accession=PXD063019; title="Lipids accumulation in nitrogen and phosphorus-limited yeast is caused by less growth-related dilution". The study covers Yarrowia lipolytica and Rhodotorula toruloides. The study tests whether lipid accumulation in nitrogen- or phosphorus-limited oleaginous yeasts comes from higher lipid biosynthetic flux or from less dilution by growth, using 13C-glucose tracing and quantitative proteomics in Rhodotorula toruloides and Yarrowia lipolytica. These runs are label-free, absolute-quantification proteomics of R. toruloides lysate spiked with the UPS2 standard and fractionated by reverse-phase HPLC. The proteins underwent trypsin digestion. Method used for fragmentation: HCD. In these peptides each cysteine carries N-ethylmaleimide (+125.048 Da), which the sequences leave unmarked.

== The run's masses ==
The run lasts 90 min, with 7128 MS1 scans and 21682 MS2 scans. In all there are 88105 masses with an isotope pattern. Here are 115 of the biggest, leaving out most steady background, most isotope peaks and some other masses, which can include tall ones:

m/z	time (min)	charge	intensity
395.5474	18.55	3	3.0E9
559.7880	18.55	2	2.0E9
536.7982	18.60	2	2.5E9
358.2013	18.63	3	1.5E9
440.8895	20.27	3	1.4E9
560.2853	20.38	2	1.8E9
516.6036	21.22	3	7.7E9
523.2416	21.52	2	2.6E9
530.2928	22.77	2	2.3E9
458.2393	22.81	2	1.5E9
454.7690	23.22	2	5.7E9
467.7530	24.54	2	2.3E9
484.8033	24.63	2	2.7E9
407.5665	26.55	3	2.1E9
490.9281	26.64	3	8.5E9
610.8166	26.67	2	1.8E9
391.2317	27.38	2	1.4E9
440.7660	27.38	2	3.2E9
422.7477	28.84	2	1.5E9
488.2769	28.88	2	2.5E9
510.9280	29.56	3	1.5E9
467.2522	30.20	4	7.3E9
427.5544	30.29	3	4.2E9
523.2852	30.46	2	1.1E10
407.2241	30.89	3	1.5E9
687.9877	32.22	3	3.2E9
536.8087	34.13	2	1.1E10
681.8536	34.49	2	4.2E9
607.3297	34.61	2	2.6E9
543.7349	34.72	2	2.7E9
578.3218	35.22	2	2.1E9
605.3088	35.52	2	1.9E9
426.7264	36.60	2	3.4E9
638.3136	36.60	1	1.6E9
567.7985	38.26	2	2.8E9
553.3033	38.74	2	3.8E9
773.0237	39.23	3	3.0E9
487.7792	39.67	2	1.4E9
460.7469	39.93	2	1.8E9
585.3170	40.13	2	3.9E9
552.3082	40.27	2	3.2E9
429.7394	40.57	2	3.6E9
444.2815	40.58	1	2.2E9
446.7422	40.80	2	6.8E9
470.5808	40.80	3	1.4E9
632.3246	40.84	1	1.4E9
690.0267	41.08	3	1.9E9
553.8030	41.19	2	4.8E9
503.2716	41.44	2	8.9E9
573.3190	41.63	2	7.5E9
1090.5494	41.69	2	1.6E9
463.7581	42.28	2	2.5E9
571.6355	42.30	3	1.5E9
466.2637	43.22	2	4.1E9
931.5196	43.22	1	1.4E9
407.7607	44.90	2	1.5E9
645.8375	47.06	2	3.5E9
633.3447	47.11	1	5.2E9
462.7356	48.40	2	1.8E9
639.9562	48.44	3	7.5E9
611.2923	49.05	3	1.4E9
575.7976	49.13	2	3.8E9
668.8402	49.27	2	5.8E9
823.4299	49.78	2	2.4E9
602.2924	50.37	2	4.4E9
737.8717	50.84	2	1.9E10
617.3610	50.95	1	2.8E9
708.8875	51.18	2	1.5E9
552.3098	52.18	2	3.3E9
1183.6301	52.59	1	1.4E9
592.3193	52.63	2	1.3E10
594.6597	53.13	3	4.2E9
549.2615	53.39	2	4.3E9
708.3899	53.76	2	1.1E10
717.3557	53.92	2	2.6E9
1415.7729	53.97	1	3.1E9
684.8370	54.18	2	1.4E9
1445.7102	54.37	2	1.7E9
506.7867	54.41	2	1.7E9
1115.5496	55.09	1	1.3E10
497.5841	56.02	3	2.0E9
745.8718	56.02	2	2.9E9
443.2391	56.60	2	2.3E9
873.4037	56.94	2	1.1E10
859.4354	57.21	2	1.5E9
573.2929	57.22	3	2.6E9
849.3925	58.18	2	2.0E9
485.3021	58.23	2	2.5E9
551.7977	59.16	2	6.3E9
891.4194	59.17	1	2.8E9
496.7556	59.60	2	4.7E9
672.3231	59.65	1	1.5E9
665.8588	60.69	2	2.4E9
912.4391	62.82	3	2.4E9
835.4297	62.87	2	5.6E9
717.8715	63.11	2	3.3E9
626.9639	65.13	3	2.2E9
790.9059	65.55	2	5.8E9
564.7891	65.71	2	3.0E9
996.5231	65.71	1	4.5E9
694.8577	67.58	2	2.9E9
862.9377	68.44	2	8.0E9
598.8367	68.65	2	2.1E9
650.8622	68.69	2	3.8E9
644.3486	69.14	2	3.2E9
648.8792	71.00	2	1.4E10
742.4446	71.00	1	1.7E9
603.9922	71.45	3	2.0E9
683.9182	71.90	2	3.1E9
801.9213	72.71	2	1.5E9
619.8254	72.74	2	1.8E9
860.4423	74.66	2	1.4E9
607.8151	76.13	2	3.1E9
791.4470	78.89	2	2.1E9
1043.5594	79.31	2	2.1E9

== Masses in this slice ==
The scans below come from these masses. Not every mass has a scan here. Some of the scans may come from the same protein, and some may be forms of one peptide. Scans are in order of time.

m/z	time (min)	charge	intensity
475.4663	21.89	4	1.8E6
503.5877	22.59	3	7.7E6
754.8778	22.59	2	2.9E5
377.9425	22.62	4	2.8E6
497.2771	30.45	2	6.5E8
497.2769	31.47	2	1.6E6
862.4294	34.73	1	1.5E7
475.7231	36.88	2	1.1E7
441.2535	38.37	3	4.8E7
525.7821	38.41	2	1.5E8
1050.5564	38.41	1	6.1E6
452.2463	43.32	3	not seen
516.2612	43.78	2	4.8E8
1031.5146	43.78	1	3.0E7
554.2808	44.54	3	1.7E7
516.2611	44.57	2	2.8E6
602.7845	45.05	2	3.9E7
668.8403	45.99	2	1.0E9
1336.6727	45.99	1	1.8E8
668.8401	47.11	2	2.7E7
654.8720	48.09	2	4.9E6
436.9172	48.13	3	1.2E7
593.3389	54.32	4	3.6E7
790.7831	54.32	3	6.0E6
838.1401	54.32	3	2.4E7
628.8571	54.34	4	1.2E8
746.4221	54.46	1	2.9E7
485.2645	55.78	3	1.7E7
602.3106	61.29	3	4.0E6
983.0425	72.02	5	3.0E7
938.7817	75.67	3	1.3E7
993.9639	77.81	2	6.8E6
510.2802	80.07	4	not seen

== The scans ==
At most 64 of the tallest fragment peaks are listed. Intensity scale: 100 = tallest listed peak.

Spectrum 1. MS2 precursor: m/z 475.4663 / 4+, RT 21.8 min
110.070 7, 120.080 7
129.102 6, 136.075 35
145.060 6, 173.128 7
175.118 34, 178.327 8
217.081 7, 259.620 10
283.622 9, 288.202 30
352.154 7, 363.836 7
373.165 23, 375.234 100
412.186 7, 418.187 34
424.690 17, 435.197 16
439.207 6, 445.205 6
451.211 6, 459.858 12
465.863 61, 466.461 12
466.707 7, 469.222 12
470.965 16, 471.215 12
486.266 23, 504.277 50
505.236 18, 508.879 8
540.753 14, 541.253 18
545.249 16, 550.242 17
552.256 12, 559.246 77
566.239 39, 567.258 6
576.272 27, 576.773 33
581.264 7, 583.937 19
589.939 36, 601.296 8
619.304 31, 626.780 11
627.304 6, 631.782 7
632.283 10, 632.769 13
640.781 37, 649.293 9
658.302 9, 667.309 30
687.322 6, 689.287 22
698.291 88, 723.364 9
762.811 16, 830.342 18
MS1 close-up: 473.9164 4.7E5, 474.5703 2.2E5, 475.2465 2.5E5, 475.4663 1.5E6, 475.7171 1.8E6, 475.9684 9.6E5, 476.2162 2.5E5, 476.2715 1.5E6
Best candidate: MYRDHREEYDESIR
Confidence in the match: 99%
Protein: E2 ubiquitin-conjugating enzyme (Rt10032_c06g2679, A0A511KEB2)
Labelled peaks:
175.118  y1
288.202  y2
375.234  y3
504.277  y4
619.304  y5
667.309  y10++
445.205  y10+++
589.939  y13+++
451.211  b3
566.239  b4
283.622  b4++
352.154  b5++
559.246  b8++
373.165  b8+++
640.781  b9++
698.291  b10++
465.863  b10+++
762.811  b11++
508.879  b11+++
486.266  y4-H2O
601.296  y5-H2O
658.302  y10-H2O++
550.242  b8-H2O++
689.287  b10-H2O++
470.965  parent-H2O++++
471.215  parent-NH3++++
217.081  internal ES
435.197  internal YRD
552.256  internal HREE
110.070  H immonium
136.075  Y immonium

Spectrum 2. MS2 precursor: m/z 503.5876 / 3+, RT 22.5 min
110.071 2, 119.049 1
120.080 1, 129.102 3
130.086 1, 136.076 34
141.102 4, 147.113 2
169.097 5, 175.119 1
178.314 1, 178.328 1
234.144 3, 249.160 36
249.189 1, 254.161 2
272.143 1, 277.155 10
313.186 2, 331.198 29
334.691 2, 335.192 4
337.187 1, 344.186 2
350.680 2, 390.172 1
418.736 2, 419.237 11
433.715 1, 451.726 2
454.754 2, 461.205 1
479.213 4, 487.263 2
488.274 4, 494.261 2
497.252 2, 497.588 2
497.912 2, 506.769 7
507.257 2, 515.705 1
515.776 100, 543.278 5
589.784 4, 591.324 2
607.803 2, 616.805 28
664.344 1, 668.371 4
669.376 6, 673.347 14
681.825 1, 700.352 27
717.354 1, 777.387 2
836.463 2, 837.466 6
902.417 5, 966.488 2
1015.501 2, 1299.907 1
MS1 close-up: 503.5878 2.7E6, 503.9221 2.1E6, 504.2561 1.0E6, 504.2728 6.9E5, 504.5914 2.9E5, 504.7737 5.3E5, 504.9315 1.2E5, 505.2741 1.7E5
Best candidate: YLSDPRPHPDPSK
Confidence in the match: 99%
Protein: Uncharacterized protein (AAT19DRAFT_15502, A0A2T0A7G1)
Labelled peaks:
147.113  y1
234.144  y2
331.198  y3
543.278  y5
272.143  y5++
777.387  y7
515.776  y9++
616.805  y11++
673.347  y12++
277.155  b2
479.213  b4
966.488  b8
589.784  b10++
681.825  b12++
129.102  y1-H2O
130.086  y1-NH3
313.186  y3-H2O
506.769  y9-H2O++
507.257  y9-NH3++
607.803  y11-H2O++
664.344  y12-H2O++
461.205  b4-H2O
249.160  a2
497.588  parent-H2O+++
497.912  parent-NH3+++
254.161  internal PR
488.274  internal PRPH
700.352  internal PRPHPD
110.071  H immonium
136.076  Y immonium

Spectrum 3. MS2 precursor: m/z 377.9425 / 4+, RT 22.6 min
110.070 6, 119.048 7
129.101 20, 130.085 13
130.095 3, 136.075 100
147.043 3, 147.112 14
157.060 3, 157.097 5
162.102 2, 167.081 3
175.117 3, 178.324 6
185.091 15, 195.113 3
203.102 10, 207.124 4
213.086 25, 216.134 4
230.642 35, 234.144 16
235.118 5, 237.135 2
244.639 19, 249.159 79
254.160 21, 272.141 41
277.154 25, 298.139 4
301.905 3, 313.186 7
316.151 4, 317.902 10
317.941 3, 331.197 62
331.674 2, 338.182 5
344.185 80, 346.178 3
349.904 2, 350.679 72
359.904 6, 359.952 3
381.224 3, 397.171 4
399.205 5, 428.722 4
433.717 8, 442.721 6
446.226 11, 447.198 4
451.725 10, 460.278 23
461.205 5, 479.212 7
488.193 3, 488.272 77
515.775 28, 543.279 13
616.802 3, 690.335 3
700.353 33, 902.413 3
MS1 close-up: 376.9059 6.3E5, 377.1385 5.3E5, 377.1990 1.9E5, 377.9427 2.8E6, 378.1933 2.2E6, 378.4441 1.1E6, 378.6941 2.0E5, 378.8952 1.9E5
The same neutral mass as scan 2, at another charge and at about the same time. Recurring here: scan 2's b4, y1, y2, y3, y5, y5++, y9++ and y11++.
Best candidate: YLSDPRPHPDPSK
Confidence in the match: 99%
Protein: Uncharacterized protein (AAT19DRAFT_15502, A0A2T0A7G1)
Labelled peaks:
147.112  y1
234.144  y2
331.197  y3
446.226  y4
543.279  y5
272.141  y5++
515.775  y9++
344.185  y9+++
616.802  y11++
277.154  b2
479.212  b4
129.101  y1-H2O
130.085  y1-NH3
216.134  y2-H2O
313.186  y3-H2O
157.097  y3-H2O++
346.178  b3-H2O
461.205  b4-H2O
249.159  a2
167.081  internal PS-H2O
185.091  internal PS
207.124  internal PH-CO
213.086  internal DP
235.118  internal PH
254.160  internal PR
298.139  internal LSD-H2O
316.151  internal LSD
397.171  internal PDPS
447.198  internal PHPD
488.272  internal PRPH
700.353  internal PRPHPD
110.070  H immonium
136.075  Y immonium

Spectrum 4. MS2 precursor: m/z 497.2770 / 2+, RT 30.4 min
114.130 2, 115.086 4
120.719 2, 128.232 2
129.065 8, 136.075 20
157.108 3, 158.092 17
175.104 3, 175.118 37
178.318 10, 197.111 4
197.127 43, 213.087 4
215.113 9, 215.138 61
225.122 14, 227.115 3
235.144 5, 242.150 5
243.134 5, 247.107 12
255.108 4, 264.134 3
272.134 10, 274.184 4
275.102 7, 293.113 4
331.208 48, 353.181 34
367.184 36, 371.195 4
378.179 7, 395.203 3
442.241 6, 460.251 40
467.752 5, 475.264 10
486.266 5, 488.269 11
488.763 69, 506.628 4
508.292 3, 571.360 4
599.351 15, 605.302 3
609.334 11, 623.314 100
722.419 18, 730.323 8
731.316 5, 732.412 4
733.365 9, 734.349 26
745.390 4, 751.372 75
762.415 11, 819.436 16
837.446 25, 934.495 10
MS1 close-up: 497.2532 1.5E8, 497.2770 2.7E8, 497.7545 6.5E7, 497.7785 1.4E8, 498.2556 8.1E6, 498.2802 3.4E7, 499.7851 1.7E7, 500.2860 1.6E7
Best candidate: RDITLYGR
Confidence in the match: 99%
Protein: Large ribosomal subunit protein uL29m (FGENESH: predicted gene_14.229, A0A0K3CPB7)
Labelled peaks:
175.118  y1
395.203  y3
508.292  y4
609.334  y5
722.419  y6
837.446  y7
272.134  b2
486.266  b4
599.351  b5
762.415  b6
819.436  b7
157.108  y1-H2O
158.092  y1-NH3
215.113  y2-NH3
378.179  y3-NH3
255.108  b2-NH3
745.390  b6-NH3
571.360  a5
488.269  parent-H2O++
488.763  parent-NH3++
136.075  Y immonium
Probable second peptide in the scan: EIQYEGVR, 2+, precursor 497.25. Ions: b2 243.134, y3 331.208, b3 371.195, y4 460.251, y5 623.314, y6 751.372

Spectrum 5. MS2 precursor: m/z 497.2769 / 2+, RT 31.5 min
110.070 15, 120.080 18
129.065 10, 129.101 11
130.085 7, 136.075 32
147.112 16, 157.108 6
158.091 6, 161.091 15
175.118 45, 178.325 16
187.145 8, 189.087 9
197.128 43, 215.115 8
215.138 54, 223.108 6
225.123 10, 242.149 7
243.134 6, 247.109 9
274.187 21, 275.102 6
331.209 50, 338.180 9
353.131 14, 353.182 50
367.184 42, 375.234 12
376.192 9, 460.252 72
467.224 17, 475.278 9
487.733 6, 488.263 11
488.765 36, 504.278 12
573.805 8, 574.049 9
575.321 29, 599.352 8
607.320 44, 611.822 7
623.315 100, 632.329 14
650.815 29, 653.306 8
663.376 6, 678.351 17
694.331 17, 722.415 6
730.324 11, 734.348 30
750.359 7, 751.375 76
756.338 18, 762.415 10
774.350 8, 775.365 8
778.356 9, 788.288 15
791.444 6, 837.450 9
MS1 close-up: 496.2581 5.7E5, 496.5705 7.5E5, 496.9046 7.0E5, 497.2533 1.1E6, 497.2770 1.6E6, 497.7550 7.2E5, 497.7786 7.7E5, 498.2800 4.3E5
Same precursor as scan 4. The peaks in common include that scan's b5, b6, y1, y6 and y7.
Best candidate: RDITLYGR
Confidence in the match: 90%
Protein: Large ribosomal subunit protein uL29m (FGENESH: predicted gene_14.229, A0A0K3CPB7)
Labelled peaks:
175.118  y1
722.415  y6
837.450  y7
599.352  b5
762.415  b6
157.108  y1-H2O
158.091  y1-NH3
215.115  y2-NH3
488.263  parent-H2O++
488.765  parent-NH3++
136.075  Y immonium

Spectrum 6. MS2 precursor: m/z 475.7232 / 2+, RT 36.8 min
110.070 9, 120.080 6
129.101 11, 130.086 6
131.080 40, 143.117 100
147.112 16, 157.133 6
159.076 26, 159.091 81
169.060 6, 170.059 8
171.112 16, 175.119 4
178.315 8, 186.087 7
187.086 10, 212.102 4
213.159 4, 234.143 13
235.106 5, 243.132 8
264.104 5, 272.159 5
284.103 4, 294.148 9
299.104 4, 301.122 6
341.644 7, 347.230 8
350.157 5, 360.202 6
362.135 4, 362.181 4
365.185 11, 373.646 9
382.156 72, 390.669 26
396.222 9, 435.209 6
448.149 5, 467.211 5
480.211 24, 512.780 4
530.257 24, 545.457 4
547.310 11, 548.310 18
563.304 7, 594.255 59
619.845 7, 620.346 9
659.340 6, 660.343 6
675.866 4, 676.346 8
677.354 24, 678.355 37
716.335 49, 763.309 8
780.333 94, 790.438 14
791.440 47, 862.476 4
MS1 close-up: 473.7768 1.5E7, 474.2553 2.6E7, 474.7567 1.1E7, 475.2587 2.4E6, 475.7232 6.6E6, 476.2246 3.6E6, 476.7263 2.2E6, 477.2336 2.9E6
Best candidate: GLWNDAM[Oxidation]K
Confidence in the match: 99%
Protein: Ribonucleoside-diphosphate reductase (AAT19DRAFT_11290, A0A2S9ZXT2)
Labelled peaks:
147.112  y1
294.148  y2
365.185  y3
480.211  y4
594.255  y5
780.333  y6
390.669  y6++
171.112  b2
129.101  y1-H2O
130.086  y1-NH3
530.257  y5-CH4SO
716.335  y6-CH4SO
763.309  y6-NH3
382.156  y6-NH3++
143.117  a2
467.211  parent-NH3++
448.149  internal NDAM[Oxidation]
159.091  W immonium

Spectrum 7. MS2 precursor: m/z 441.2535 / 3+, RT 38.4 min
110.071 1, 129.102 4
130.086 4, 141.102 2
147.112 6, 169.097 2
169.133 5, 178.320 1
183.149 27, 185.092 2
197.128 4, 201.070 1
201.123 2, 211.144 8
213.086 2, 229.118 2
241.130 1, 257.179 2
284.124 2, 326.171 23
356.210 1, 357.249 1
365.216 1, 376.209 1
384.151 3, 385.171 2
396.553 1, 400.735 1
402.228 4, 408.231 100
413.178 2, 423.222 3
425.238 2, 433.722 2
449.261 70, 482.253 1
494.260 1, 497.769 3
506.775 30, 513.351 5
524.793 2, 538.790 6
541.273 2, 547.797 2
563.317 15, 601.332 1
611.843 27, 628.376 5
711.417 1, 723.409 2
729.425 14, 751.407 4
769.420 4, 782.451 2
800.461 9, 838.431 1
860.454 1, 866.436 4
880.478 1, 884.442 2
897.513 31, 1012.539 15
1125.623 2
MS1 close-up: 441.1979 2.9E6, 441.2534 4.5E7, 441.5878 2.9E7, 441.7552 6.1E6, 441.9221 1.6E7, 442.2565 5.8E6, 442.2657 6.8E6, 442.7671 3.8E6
Best candidate: unidentified

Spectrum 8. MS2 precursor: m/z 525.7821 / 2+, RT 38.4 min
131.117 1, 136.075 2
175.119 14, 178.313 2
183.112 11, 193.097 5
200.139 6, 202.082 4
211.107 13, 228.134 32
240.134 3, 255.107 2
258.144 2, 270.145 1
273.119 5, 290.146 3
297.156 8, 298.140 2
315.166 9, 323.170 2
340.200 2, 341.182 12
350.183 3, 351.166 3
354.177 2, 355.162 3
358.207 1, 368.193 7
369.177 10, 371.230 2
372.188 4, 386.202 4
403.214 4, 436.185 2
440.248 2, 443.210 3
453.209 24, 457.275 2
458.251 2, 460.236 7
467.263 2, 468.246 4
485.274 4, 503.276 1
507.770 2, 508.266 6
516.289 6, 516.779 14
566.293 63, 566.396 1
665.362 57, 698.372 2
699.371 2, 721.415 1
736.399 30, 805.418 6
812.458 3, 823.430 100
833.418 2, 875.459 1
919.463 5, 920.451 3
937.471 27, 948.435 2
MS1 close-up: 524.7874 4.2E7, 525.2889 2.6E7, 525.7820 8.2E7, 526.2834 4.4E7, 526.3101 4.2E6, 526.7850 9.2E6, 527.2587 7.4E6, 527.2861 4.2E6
Best candidate: LNSAVIYDR
Confidence in the match: 99%
Protein: Ribonucleoside-diphosphate reductase (AAT19DRAFT_11290, A0A2S9ZXT2)
Labelled peaks:
175.119  y1
290.146  y2
453.209  y3
566.293  y4
665.362  y5
736.399  y6
823.430  y7
937.471  y8
228.134  b2
315.166  b3
386.202  b4
485.274  b5
273.119  y2-NH3
436.185  y3-NH3
805.418  y7-H2O
403.214  y7-H2O++
919.463  y8-H2O
920.451  y8-NH3
460.236  y8-H2O++
211.107  b2-NH3
297.156  b3-H2O
298.140  b3-NH3
368.193  b4-H2O
369.177  b4-NH3
467.263  b5-H2O
468.246  b5-NH3
200.139  a2
358.207  a4
457.275  a5
516.779  parent-H2O++
202.082  internal NS
240.134  internal SAV-H2O
258.144  internal SAV
371.230  internal SAVI
372.188  internal NSAV
136.075  Y immonium

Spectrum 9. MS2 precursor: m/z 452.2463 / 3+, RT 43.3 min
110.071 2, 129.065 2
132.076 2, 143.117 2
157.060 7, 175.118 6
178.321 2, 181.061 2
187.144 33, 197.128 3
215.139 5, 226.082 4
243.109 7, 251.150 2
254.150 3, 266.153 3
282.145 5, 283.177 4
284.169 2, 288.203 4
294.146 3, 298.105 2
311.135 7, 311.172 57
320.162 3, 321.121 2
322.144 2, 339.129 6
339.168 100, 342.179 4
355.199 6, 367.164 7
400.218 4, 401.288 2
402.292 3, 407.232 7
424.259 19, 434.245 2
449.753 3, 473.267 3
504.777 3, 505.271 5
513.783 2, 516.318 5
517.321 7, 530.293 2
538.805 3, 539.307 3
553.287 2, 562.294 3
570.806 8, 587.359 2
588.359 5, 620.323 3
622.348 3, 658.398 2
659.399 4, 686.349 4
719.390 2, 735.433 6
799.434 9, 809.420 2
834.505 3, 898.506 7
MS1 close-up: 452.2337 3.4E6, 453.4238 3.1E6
Best candidate: TLNQVLM[Oxidation]NHIR
Confidence in the match: 99%
Protein: dynamin GTPase (FGENESH: predicted gene_9.12, A0A0K3CK64)
Labelled peaks:
175.118  y1
288.203  y2
539.307  y4
686.349  y5
799.434  y6
400.218  y6++
898.506  y7
449.753  y7++
513.783  y8++
570.806  y9++
215.139  b2
622.348  y5-CH4SO
735.433  y6-CH4SO
834.505  y7-CH4SO
505.271  y8-NH3++
538.805  y9-CH4SO++
562.294  y9-NH3++
197.128  b2-H2O
311.172  b3-H2O
187.144  a2
342.179  internal NQV
110.071  H immonium

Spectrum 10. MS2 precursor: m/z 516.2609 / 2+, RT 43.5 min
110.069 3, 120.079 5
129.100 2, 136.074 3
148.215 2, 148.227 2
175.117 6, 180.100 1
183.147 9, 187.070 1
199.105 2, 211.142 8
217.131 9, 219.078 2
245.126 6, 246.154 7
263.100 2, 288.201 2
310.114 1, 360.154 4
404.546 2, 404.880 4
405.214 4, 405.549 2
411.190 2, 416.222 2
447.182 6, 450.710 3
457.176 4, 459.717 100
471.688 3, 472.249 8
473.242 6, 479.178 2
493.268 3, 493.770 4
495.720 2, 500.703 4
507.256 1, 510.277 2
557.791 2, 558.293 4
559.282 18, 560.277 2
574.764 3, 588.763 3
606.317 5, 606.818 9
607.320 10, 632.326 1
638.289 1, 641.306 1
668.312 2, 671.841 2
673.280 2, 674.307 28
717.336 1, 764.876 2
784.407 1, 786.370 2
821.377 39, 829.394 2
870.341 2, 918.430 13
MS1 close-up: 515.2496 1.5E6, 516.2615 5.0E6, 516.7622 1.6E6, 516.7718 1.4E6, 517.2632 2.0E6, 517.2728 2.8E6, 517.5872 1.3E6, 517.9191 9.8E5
Best candidate: LPFDSPEAR
Confidence in the match: 99%
Protein: Ribonucleoside-diphosphate reductase (AAT19DRAFT_11290, A0A2S9ZXT2)
Labelled peaks:
175.117  y1
246.154  y2
472.249  y4
559.282  y5
674.307  y6
821.377  y7
411.190  y7++
918.430  y8
459.717  y8++
211.142  b2
473.242  b4
560.277  b5
786.370  b7
450.710  y8-H2O++
183.147  a2
507.256  parent-H2O++
217.131  internal PF-CO
245.126  internal PF
263.100  internal FD
360.154  internal PFD
673.280  internal PFDSPE
120.079  F immonium

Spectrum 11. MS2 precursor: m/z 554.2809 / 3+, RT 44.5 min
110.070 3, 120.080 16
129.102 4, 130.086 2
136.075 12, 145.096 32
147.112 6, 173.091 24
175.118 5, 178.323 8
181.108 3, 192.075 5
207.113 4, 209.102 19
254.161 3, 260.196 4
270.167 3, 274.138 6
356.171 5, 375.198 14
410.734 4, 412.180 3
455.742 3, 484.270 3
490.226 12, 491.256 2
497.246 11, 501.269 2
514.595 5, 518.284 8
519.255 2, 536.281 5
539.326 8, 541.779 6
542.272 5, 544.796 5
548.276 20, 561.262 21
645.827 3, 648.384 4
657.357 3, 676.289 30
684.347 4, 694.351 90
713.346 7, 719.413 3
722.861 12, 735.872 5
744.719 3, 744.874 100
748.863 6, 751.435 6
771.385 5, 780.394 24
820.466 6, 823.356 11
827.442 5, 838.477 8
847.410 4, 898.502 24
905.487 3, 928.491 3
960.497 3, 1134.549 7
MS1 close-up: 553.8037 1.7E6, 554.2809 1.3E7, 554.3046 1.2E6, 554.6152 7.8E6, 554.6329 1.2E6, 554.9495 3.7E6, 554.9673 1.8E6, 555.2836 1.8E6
Best candidate: TATPRPLTFDADAER
Confidence in the match: 99%
Protein: Sorting nexin MVP1 (FGENESH: predicted gene_18.5, A0A0K3CR68)
Labelled peaks:
175.118  y1
375.198  y3
490.226  y4
561.262  y5
676.289  y6
823.356  y7
412.180  y7++
1134.549  y10
645.827  y11++
694.351  y12++
744.874  y13++
780.394  y14++
173.091  b2
274.138  b3
838.477  b8
735.872  y13-H2O++
771.385  y14-H2O++
719.413  b7-H2O
820.466  b8-H2O
410.734  b8-H2O++
484.270  b9-H2O++
541.779  b10-H2O++
542.272  b10-NH3++
145.096  a2
548.276  parent-H2O+++
254.161  internal PR
120.080  F immonium

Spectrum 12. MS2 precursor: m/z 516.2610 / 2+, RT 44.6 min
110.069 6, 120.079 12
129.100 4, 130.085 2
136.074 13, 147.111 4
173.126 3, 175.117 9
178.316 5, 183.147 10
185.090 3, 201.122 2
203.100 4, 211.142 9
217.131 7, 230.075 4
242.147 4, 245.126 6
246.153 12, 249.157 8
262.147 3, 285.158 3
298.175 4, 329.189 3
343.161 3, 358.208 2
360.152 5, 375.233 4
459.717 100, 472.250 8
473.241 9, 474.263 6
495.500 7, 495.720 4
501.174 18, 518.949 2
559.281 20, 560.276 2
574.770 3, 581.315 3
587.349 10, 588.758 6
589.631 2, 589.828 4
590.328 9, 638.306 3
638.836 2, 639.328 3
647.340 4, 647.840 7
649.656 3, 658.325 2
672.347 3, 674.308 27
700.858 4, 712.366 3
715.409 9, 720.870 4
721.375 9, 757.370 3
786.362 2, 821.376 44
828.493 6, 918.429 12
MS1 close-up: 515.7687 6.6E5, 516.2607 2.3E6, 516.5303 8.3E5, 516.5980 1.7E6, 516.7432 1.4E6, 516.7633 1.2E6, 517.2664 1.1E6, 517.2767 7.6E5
The same precursor as scan 10. The peaks in common include that scan's y1, y2, y4, y5, y6, y7, y8 and y8++.
Best candidate: LPFDSPEAR
Confidence in the match: 99%
Protein: Ribonucleoside-diphosphate reductase (AAT19DRAFT_11290, A0A2S9ZXT2)
Labelled peaks:
175.117  y1
246.153  y2
472.250  y4
559.281  y5
674.308  y6
821.376  y7
918.429  y8
459.717  y8++
211.142  b2
358.208  b3
473.241  b4
560.276  b5
786.362  b7
183.147  a2
185.090  internal SP
217.131  internal PF-CO
245.126  internal PF
360.152  internal PFD
120.079  F immonium

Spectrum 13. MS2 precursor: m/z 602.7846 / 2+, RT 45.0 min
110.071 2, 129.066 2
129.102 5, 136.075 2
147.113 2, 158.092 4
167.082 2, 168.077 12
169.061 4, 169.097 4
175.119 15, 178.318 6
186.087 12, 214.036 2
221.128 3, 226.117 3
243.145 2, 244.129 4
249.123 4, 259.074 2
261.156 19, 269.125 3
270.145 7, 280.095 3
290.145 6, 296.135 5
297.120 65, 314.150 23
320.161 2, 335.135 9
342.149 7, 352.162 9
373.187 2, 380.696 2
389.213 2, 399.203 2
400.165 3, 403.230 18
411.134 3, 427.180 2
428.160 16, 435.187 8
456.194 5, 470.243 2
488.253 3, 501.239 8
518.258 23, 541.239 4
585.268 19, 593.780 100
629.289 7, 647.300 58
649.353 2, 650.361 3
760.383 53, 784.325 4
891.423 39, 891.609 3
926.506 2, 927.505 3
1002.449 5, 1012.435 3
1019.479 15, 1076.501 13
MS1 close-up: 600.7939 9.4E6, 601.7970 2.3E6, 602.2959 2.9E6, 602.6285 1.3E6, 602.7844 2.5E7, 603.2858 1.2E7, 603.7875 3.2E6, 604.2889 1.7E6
Best candidate: QGQMLEDLDR
Confidence in the match: 99%
Protein: Proteophosphoglycan ppg4 (FGENESH: predicted gene_8.38, A0A0K3CI75)
Labelled peaks:
175.119  y1
290.145  y2
403.230  y3
518.258  y4
647.300  y5
760.383  y6
380.696  y6++
891.423  y7
1019.479  y8
1076.501  y9
186.087  b2
314.150  b3
629.289  y5-H2O
1002.449  y8-NH3
168.077  b2-H2O
169.061  b2-NH3
296.135  b3-H2O
297.120  b3-NH3
427.180  b4-H2O
428.160  b4-NH3
541.239  b5-NH3
784.325  b7-H2O
1012.435  b9-H2O
158.092  a2
593.780  parent-H2O++

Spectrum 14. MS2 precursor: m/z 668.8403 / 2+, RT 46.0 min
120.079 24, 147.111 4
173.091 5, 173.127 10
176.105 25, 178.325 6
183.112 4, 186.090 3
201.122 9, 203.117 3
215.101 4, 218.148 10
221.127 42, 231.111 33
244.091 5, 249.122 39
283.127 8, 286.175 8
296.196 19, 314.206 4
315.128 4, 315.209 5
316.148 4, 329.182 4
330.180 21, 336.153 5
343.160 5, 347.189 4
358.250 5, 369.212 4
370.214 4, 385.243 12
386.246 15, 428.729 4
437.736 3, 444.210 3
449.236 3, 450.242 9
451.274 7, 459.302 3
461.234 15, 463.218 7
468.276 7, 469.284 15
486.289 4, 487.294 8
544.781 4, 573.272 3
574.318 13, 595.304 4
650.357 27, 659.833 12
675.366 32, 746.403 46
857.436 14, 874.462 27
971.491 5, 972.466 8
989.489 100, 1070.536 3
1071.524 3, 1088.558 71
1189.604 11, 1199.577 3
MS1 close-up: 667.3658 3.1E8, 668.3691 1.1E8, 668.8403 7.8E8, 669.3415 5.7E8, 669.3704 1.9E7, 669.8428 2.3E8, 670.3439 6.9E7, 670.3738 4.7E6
Best candidate: FTVDQATLNEAK
Confidence in the match: 99%
Protein: Ribonucleoside-diphosphate reductase (AAT19DRAFT_11290, A0A2S9ZXT2)
Labelled peaks:
147.111  y1
218.148  y2
347.189  y3
461.234  y4
574.318  y5
675.366  y6
746.403  y7
874.462  y8
437.736  y8++
989.489  y9
1088.558  y10
544.781  y10++
1189.604  y11
595.304  y11++
249.122  b2
463.218  b4
201.122  y2-NH3
329.182  y3-H2O
444.210  y4-NH3
857.436  y8-NH3
428.729  y8-H2O++
1070.536  y10-H2O
1071.524  y10-NH3
231.111  b2-H2O
330.180  b3-H2O
221.127  a2
659.833  parent-H2O++
173.091  internal AT
215.101  internal VD
244.091  internal DQ
286.175  internal ATL
315.128  internal DQA
316.148  internal TVD
343.160  internal VDQ
120.079  F immonium

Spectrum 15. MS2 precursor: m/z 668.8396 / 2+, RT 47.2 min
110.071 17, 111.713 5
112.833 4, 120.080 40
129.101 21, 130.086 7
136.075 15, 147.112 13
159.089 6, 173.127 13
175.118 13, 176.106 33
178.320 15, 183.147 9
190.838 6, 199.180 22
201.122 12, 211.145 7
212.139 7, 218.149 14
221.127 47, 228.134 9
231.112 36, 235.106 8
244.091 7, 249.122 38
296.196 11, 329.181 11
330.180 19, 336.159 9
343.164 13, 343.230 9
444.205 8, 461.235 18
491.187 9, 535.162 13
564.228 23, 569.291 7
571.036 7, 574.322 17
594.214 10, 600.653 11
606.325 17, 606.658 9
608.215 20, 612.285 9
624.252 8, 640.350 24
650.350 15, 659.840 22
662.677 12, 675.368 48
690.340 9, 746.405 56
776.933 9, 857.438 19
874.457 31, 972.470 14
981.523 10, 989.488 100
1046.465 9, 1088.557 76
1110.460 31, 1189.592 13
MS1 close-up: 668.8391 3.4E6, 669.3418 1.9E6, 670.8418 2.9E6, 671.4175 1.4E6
Same precursor as scan 14. Shared peaks include that scan's y4, y5, y6, y7, y8, y9, y10 and y11.
Best candidate: FTVDQATLNEAK
Confidence in the match: 99%
Protein: Ribonucleoside-diphosphate reductase (AAT19DRAFT_11290, A0A2S9ZXT2)
Labelled peaks:
147.112  y1
218.149  y2
461.235  y4
574.322  y5
675.368  y6
746.405  y7
874.457  y8
989.488  y9
1088.557  y10
1189.592  y11
249.122  b2
129.101  y1-H2O
130.086  y1-NH3
201.122  y2-NH3
329.181  y3-H2O
444.205  y4-NH3
857.438  y8-NH3
231.112  b2-H2O
330.180  b3-H2O
972.470  b9-H2O
221.127  a2
659.840  parent-H2O++
228.134  internal LN
244.091  internal DQ
120.080  F immonium

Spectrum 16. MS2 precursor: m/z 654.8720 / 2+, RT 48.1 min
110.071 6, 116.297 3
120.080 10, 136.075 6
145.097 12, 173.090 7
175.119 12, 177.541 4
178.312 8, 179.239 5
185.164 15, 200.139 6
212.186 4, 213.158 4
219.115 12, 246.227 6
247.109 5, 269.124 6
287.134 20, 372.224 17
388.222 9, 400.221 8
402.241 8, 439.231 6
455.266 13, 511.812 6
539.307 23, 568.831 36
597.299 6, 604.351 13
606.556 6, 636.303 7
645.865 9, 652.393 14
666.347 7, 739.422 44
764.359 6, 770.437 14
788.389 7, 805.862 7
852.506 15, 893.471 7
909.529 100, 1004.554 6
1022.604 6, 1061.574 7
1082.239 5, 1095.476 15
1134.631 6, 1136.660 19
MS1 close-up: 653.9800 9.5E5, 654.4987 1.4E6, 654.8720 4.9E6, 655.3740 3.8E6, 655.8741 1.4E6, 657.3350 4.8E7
Best candidate: TAGGIGLSIHNIR
Confidence in the match: 99%
Protein: Ribonucleoside-diphosphate reductase (AAT19DRAFT_11290, A0A2S9ZXT2)
Labelled peaks:
175.119  y1
402.241  y3
539.307  y4
652.393  y5
739.422  y6
852.506  y7
909.529  y8
455.266  y8++
1022.604  y9
511.812  y9++
1136.660  y11
568.831  y11++
604.351  y12++
173.090  b2
287.134  b4
400.221  b5
770.437  b9
1134.631  b12
269.124  b4-H2O
439.231  b6-H2O
145.097  a2
372.224  a5
645.865  parent-H2O++
110.071  H immonium

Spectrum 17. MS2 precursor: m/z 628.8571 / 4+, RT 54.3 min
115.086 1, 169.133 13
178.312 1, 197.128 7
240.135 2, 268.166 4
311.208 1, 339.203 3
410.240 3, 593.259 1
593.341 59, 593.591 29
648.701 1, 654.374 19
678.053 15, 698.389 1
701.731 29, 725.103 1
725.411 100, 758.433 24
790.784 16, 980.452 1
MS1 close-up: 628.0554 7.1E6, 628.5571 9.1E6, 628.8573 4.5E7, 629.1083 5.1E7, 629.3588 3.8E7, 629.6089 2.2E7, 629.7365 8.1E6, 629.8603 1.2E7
Best candidate: AAPVAAAPVAAARPSPIRDITNGVAR
Confidence in the match: 90%
Protein: Ribonucleoside-diphosphate reductase (AAT19DRAFT_11290, A0A2S9ZXT2)
Labelled peaks:
698.389  y13++
654.374  y19+++
678.053  y20+++
701.731  y21+++
725.411  y22+++
758.433  y23+++
790.784  y24+++
593.341  y24++++
240.135  b3
339.203  b4
410.240  b5
115.086  a2
311.208  a4
169.133  internal PV-CO
197.128  internal PV
268.166  internal APV
593.591  y24++++ 13C

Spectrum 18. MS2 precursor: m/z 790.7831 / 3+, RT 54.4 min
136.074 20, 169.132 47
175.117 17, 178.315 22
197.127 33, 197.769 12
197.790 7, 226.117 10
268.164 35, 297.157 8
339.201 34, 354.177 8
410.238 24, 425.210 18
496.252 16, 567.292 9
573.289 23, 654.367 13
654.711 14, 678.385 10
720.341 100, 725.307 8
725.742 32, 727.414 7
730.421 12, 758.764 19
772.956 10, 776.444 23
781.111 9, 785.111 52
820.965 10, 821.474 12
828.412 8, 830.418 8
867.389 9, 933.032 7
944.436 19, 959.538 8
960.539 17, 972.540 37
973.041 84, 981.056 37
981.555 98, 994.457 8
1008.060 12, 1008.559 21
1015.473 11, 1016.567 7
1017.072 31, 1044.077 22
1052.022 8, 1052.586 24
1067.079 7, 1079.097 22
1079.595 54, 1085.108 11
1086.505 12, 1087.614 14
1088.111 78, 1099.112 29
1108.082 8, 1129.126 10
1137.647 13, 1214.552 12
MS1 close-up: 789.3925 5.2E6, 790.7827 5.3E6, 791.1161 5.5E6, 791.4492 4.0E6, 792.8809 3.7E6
Best candidate: PVAAAPVAAARPSPIRDITNGVAR
Confidence in the match: 90%
Protein: Ribonucleoside-diphosphate reductase (AAT19DRAFT_11290, A0A2S9ZXT2)
Labelled peaks:
175.117  y1
730.421  y7
776.444  y14++
981.056  y19++
1016.567  y20++
1087.614  y22++
197.127  b2
268.164  b3
339.201  b4
410.238  b5
820.965  b17++
828.412  y8-NH3
972.540  y19-NH3++
1008.060  y20-NH3++
1079.097  y22-NH3++
169.132  a2
785.111  parent-NH3+++
821.474  b17++ 13C
973.041  y19-NH3++ 13C
1008.559  y20-NH3++ 13C
1079.595  y22-NH3++ 13C

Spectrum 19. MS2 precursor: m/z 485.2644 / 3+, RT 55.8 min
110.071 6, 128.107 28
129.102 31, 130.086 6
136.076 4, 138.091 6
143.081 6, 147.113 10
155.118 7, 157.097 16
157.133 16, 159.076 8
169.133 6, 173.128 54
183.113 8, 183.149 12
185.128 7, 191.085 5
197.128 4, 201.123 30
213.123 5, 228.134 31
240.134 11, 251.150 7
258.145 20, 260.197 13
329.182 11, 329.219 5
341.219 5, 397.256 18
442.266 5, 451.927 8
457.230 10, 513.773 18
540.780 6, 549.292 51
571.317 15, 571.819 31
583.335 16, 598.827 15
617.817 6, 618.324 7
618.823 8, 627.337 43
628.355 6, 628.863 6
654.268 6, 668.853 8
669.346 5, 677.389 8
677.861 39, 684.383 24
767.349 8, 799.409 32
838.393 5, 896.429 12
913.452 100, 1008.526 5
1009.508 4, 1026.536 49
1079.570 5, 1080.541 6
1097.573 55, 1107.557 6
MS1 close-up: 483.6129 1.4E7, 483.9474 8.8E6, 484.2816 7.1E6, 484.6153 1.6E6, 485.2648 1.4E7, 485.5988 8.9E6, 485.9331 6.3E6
Best candidate: VTGVALNDTWHLK
Confidence in the match: 99%
Protein: DUF4110 domain-containing protein (AAT19DRAFT_11499, A0A2S9ZWY5)
Labelled peaks:
147.113  y1
260.197  y2
397.256  y3
583.335  y4
684.383  y5
799.409  y6
913.452  y7
457.230  y7++
1026.536  y8
513.773  y8++
1097.573  y9
549.292  y9++
598.827  y10++
627.337  y11++
677.861  y12++
201.123  b2
258.145  b3
129.102  y1-H2O
130.086  y1-NH3
896.429  y7-NH3
1008.526  y8-H2O
1009.508  y8-NH3
1079.570  y9-H2O
1080.541  y9-NH3
540.780  y9-NH3++
618.324  y11-H2O++
618.823  y11-NH3++
668.853  y12-H2O++
669.346  y12-NH3++
183.113  b2-H2O
240.134  b3-H2O
173.128  a2
157.097  internal GV
157.133  internal AL-CO
159.076  internal TG
185.128  internal AL
228.134  internal LN
251.150  internal HL
329.182  internal TGVA
341.219  internal GVAL
110.071  H immonium

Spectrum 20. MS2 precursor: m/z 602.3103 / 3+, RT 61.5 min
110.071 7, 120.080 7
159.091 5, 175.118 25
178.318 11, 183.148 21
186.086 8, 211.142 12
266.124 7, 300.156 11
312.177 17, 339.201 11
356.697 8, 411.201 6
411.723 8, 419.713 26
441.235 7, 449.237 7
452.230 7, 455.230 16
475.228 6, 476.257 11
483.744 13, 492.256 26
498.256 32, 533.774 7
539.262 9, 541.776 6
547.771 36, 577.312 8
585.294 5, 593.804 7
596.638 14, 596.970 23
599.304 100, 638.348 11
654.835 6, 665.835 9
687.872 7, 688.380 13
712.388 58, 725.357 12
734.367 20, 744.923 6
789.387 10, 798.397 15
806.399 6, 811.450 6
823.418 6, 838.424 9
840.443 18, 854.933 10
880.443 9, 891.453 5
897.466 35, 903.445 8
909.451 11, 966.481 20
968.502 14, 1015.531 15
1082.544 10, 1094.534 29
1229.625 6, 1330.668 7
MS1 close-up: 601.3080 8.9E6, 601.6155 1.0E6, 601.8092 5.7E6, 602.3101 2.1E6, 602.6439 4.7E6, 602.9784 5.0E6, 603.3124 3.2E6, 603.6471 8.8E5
Best candidate: not identified

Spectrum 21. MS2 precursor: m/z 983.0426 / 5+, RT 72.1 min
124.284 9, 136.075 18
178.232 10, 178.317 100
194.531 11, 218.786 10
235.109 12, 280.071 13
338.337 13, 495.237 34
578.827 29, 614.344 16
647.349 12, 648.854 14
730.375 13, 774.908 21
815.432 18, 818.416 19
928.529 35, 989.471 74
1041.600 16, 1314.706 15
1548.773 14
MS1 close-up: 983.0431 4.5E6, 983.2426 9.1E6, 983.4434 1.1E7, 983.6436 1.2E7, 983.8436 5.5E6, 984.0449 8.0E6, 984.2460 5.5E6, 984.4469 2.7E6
Best candidate: unassigned

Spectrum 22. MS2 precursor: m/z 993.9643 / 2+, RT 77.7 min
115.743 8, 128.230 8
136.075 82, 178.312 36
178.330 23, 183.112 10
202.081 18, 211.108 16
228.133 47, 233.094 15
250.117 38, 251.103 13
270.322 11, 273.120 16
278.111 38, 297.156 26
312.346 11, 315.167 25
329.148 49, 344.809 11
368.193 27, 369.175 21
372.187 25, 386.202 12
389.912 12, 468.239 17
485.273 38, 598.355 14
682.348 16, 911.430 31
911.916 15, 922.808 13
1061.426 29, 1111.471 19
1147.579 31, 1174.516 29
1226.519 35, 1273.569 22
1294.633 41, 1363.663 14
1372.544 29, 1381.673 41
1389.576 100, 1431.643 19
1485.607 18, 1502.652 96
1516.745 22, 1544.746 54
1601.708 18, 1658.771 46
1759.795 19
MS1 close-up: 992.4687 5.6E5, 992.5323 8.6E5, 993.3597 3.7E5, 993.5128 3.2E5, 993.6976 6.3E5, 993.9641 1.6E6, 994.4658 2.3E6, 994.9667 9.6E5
Compared with scan 8, this peptide measures about 936.36 Da heavier. The peaks in common include that scan's b2, b3, b4 and b5. Moved by the same mass: that scan's y1 to 1111.471 (y8 here), y2 to 1226.519 (y9 here), y3 to 1389.576 (y10 here), y4 to 1502.652 (y11 here), y5 to 1601.708 (y12 here).
Best candidate: LNSAVIYDRDFSYNYF
Confidence in the match: 99%
Protein: Ribonucleoside-diphosphate reductase (AAT19DRAFT_11290, A0A2S9ZXT2)
Labelled peaks:
329.148  y2
1111.471  y8
1226.519  y9
1389.576  y10
1502.652  y11
1601.708  y12
1759.795  y14
228.133  b2
315.167  b3
386.202  b4
485.273  b5
598.355  b6
1147.579  b10
1294.633  b11
1381.673  b12
1544.746  b13
1658.771  b14
911.430  b15++
1372.544  y10-NH3
1485.607  y11-NH3
211.108  b2-NH3
297.156  b3-H2O
368.193  b4-H2O
369.175  b4-NH3
468.239  b5-NH3
1363.663  b12-H2O
682.348  b12-H2O++
1516.745  a13
202.081  internal NS
233.094  internal SY-H2O
250.117  internal YN-CO
251.103  internal SY
273.120  internal NSA
278.111  internal YN
372.187  internal NSAV
136.075  Y immonium

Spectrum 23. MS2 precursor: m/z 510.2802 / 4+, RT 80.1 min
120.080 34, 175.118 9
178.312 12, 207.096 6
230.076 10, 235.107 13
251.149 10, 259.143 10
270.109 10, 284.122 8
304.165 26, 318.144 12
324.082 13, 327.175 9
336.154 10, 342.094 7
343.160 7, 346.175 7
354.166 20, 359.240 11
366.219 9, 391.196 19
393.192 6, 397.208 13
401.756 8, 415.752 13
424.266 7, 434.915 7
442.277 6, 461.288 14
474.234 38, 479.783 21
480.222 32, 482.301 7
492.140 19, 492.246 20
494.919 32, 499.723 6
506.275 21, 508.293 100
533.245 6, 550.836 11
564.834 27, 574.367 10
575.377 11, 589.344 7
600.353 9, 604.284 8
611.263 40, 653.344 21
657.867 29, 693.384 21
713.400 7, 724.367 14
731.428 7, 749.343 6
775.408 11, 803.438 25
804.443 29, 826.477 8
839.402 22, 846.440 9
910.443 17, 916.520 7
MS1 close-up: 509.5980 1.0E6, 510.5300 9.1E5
Best candidate: HRPIGIGVQGLADAFM[Oxidation]ALR
Confidence in the match: 99%
Protein: Ribonucleoside-diphosphate reductase (AAT19DRAFT_11290, A0A2S9ZXT2)
Labelled peaks:
175.118  y1
359.240  y3
506.275  y4
653.344  y5
327.175  y5++
839.402  y7
910.443  y8
731.428  b7
366.219  b7++
415.752  b8++
479.783  b9++
508.293  b10++
564.834  b11++
600.353  b12++
657.867  b13++
693.384  b14++
442.277  y4-CH4SO
589.344  y5-CH4SO
775.408  y7-CH4SO
846.440  y8-CH4SO
424.266  internal RPIG
120.080  F immonium

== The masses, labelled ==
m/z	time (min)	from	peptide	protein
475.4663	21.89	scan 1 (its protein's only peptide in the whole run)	MYRDHREEYDESIR	E2 ubiquitin-conjugating enzyme (A0A511KEB2) (rests on one peptide)
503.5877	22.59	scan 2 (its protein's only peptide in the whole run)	YLSDPRPHPDPSK	Uncharacterized protein (A0A2T0A7G1) (rests on one peptide)
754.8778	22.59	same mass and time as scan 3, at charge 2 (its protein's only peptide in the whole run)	YLSDPRPHPDPSK	Uncharacterized protein (A0A2T0A7G1) (rests on one peptide)
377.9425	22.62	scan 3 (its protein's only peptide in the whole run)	YLSDPRPHPDPSK	Uncharacterized protein (A0A2T0A7G1) (rests on one peptide)
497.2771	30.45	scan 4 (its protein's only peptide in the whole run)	RDITLYGR	Large ribosomal subunit protein uL29m (A0A0K3CPB7) (rests on one peptide)
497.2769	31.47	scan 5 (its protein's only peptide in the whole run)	RDITLYGR	Large ribosomal subunit protein uL29m (A0A0K3CPB7) (rests on one peptide)
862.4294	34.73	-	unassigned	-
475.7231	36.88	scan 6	GLWNDAM[Oxidation]K	Ribonucleoside-diphosphate reductase (A0A2S9ZXT2)
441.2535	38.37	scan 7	unassigned	-
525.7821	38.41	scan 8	LNSAVIYDR	Ribonucleoside-diphosphate reductase (A0A2S9ZXT2)
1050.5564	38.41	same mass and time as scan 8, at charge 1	LNSAVIYDR	Ribonucleoside-diphosphate reductase (A0A2S9ZXT2)
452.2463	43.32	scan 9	TLNQVLM[Oxidation]NHIR	dynamin GTPase (A0A0K3CK64)
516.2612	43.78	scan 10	LPFDSPEAR	Ribonucleoside-diphosphate reductase (A0A2S9ZXT2)
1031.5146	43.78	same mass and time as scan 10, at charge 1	LPFDSPEAR	Ribonucleoside-diphosphate reductase (A0A2S9ZXT2)
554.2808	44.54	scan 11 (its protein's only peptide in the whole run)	TATPRPLTFDADAER	Sorting nexin MVP1 (A0A0K3CR68) (rests on one peptide)
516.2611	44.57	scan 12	LPFDSPEAR	Ribonucleoside-diphosphate reductase (A0A2S9ZXT2)
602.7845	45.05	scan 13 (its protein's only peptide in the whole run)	QGQMLEDLDR	Proteophosphoglycan ppg4 (A0A0K3CI75) (rests on one peptide)
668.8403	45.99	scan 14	FTVDQATLNEAK	Ribonucleoside-diphosphate reductase (A0A2S9ZXT2)
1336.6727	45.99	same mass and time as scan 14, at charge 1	FTVDQATLNEAK	Ribonucleoside-diphosphate reductase (A0A2S9ZXT2)
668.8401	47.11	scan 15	FTVDQATLNEAK	Ribonucleoside-diphosphate reductase (A0A2S9ZXT2)
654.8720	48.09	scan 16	TAGGIGLSIHNIR	Ribonucleoside-diphosphate reductase (A0A2S9ZXT2)
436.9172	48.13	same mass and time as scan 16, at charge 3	TAGGIGLSIHNIR	Ribonucleoside-diphosphate reductase (A0A2S9ZXT2)
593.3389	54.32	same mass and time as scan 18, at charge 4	PVAAAPVAAARPSPIRDITNGVAR	Ribonucleoside-diphosphate reductase (A0A2S9ZXT2)
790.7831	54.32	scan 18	PVAAAPVAAARPSPIRDITNGVAR	Ribonucleoside-diphosphate reductase (A0A2S9ZXT2)
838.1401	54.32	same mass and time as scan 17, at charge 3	AAPVAAAPVAAARPSPIRDITNGVAR	Ribonucleoside-diphosphate reductase (A0A2S9ZXT2)
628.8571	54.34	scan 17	AAPVAAAPVAAARPSPIRDITNGVAR	Ribonucleoside-diphosphate reductase (A0A2S9ZXT2)
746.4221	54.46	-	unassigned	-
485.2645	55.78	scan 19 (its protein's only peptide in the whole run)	VTGVALNDTWHLK	DUF4110 domain-containing protein (A0A2S9ZWY5) (rests on one peptide)
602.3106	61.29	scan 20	unassigned	-
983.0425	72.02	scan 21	unassigned	-
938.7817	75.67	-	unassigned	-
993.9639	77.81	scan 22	LNSAVIYDRDFSYNYF	Ribonucleoside-diphosphate reductase (A0A2S9ZXT2)
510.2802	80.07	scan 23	HRPIGIGVQGLADAFM[Oxidation]ALR	Ribonucleoside-diphosphate reductase (A0A2S9ZXT2)

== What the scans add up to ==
- Scans 6, 8, 10, 12, 14, 15, 16, 17, 18, 22 and 23: 9 peptides of Ribonucleoside-diphosphate reductase (AAT19DRAFT_11290, A0A2S9ZXT2). These scans cover residues 132-147, 245-257, 498-525, 660-667, 761-772 and 779-804 of its 932 residues.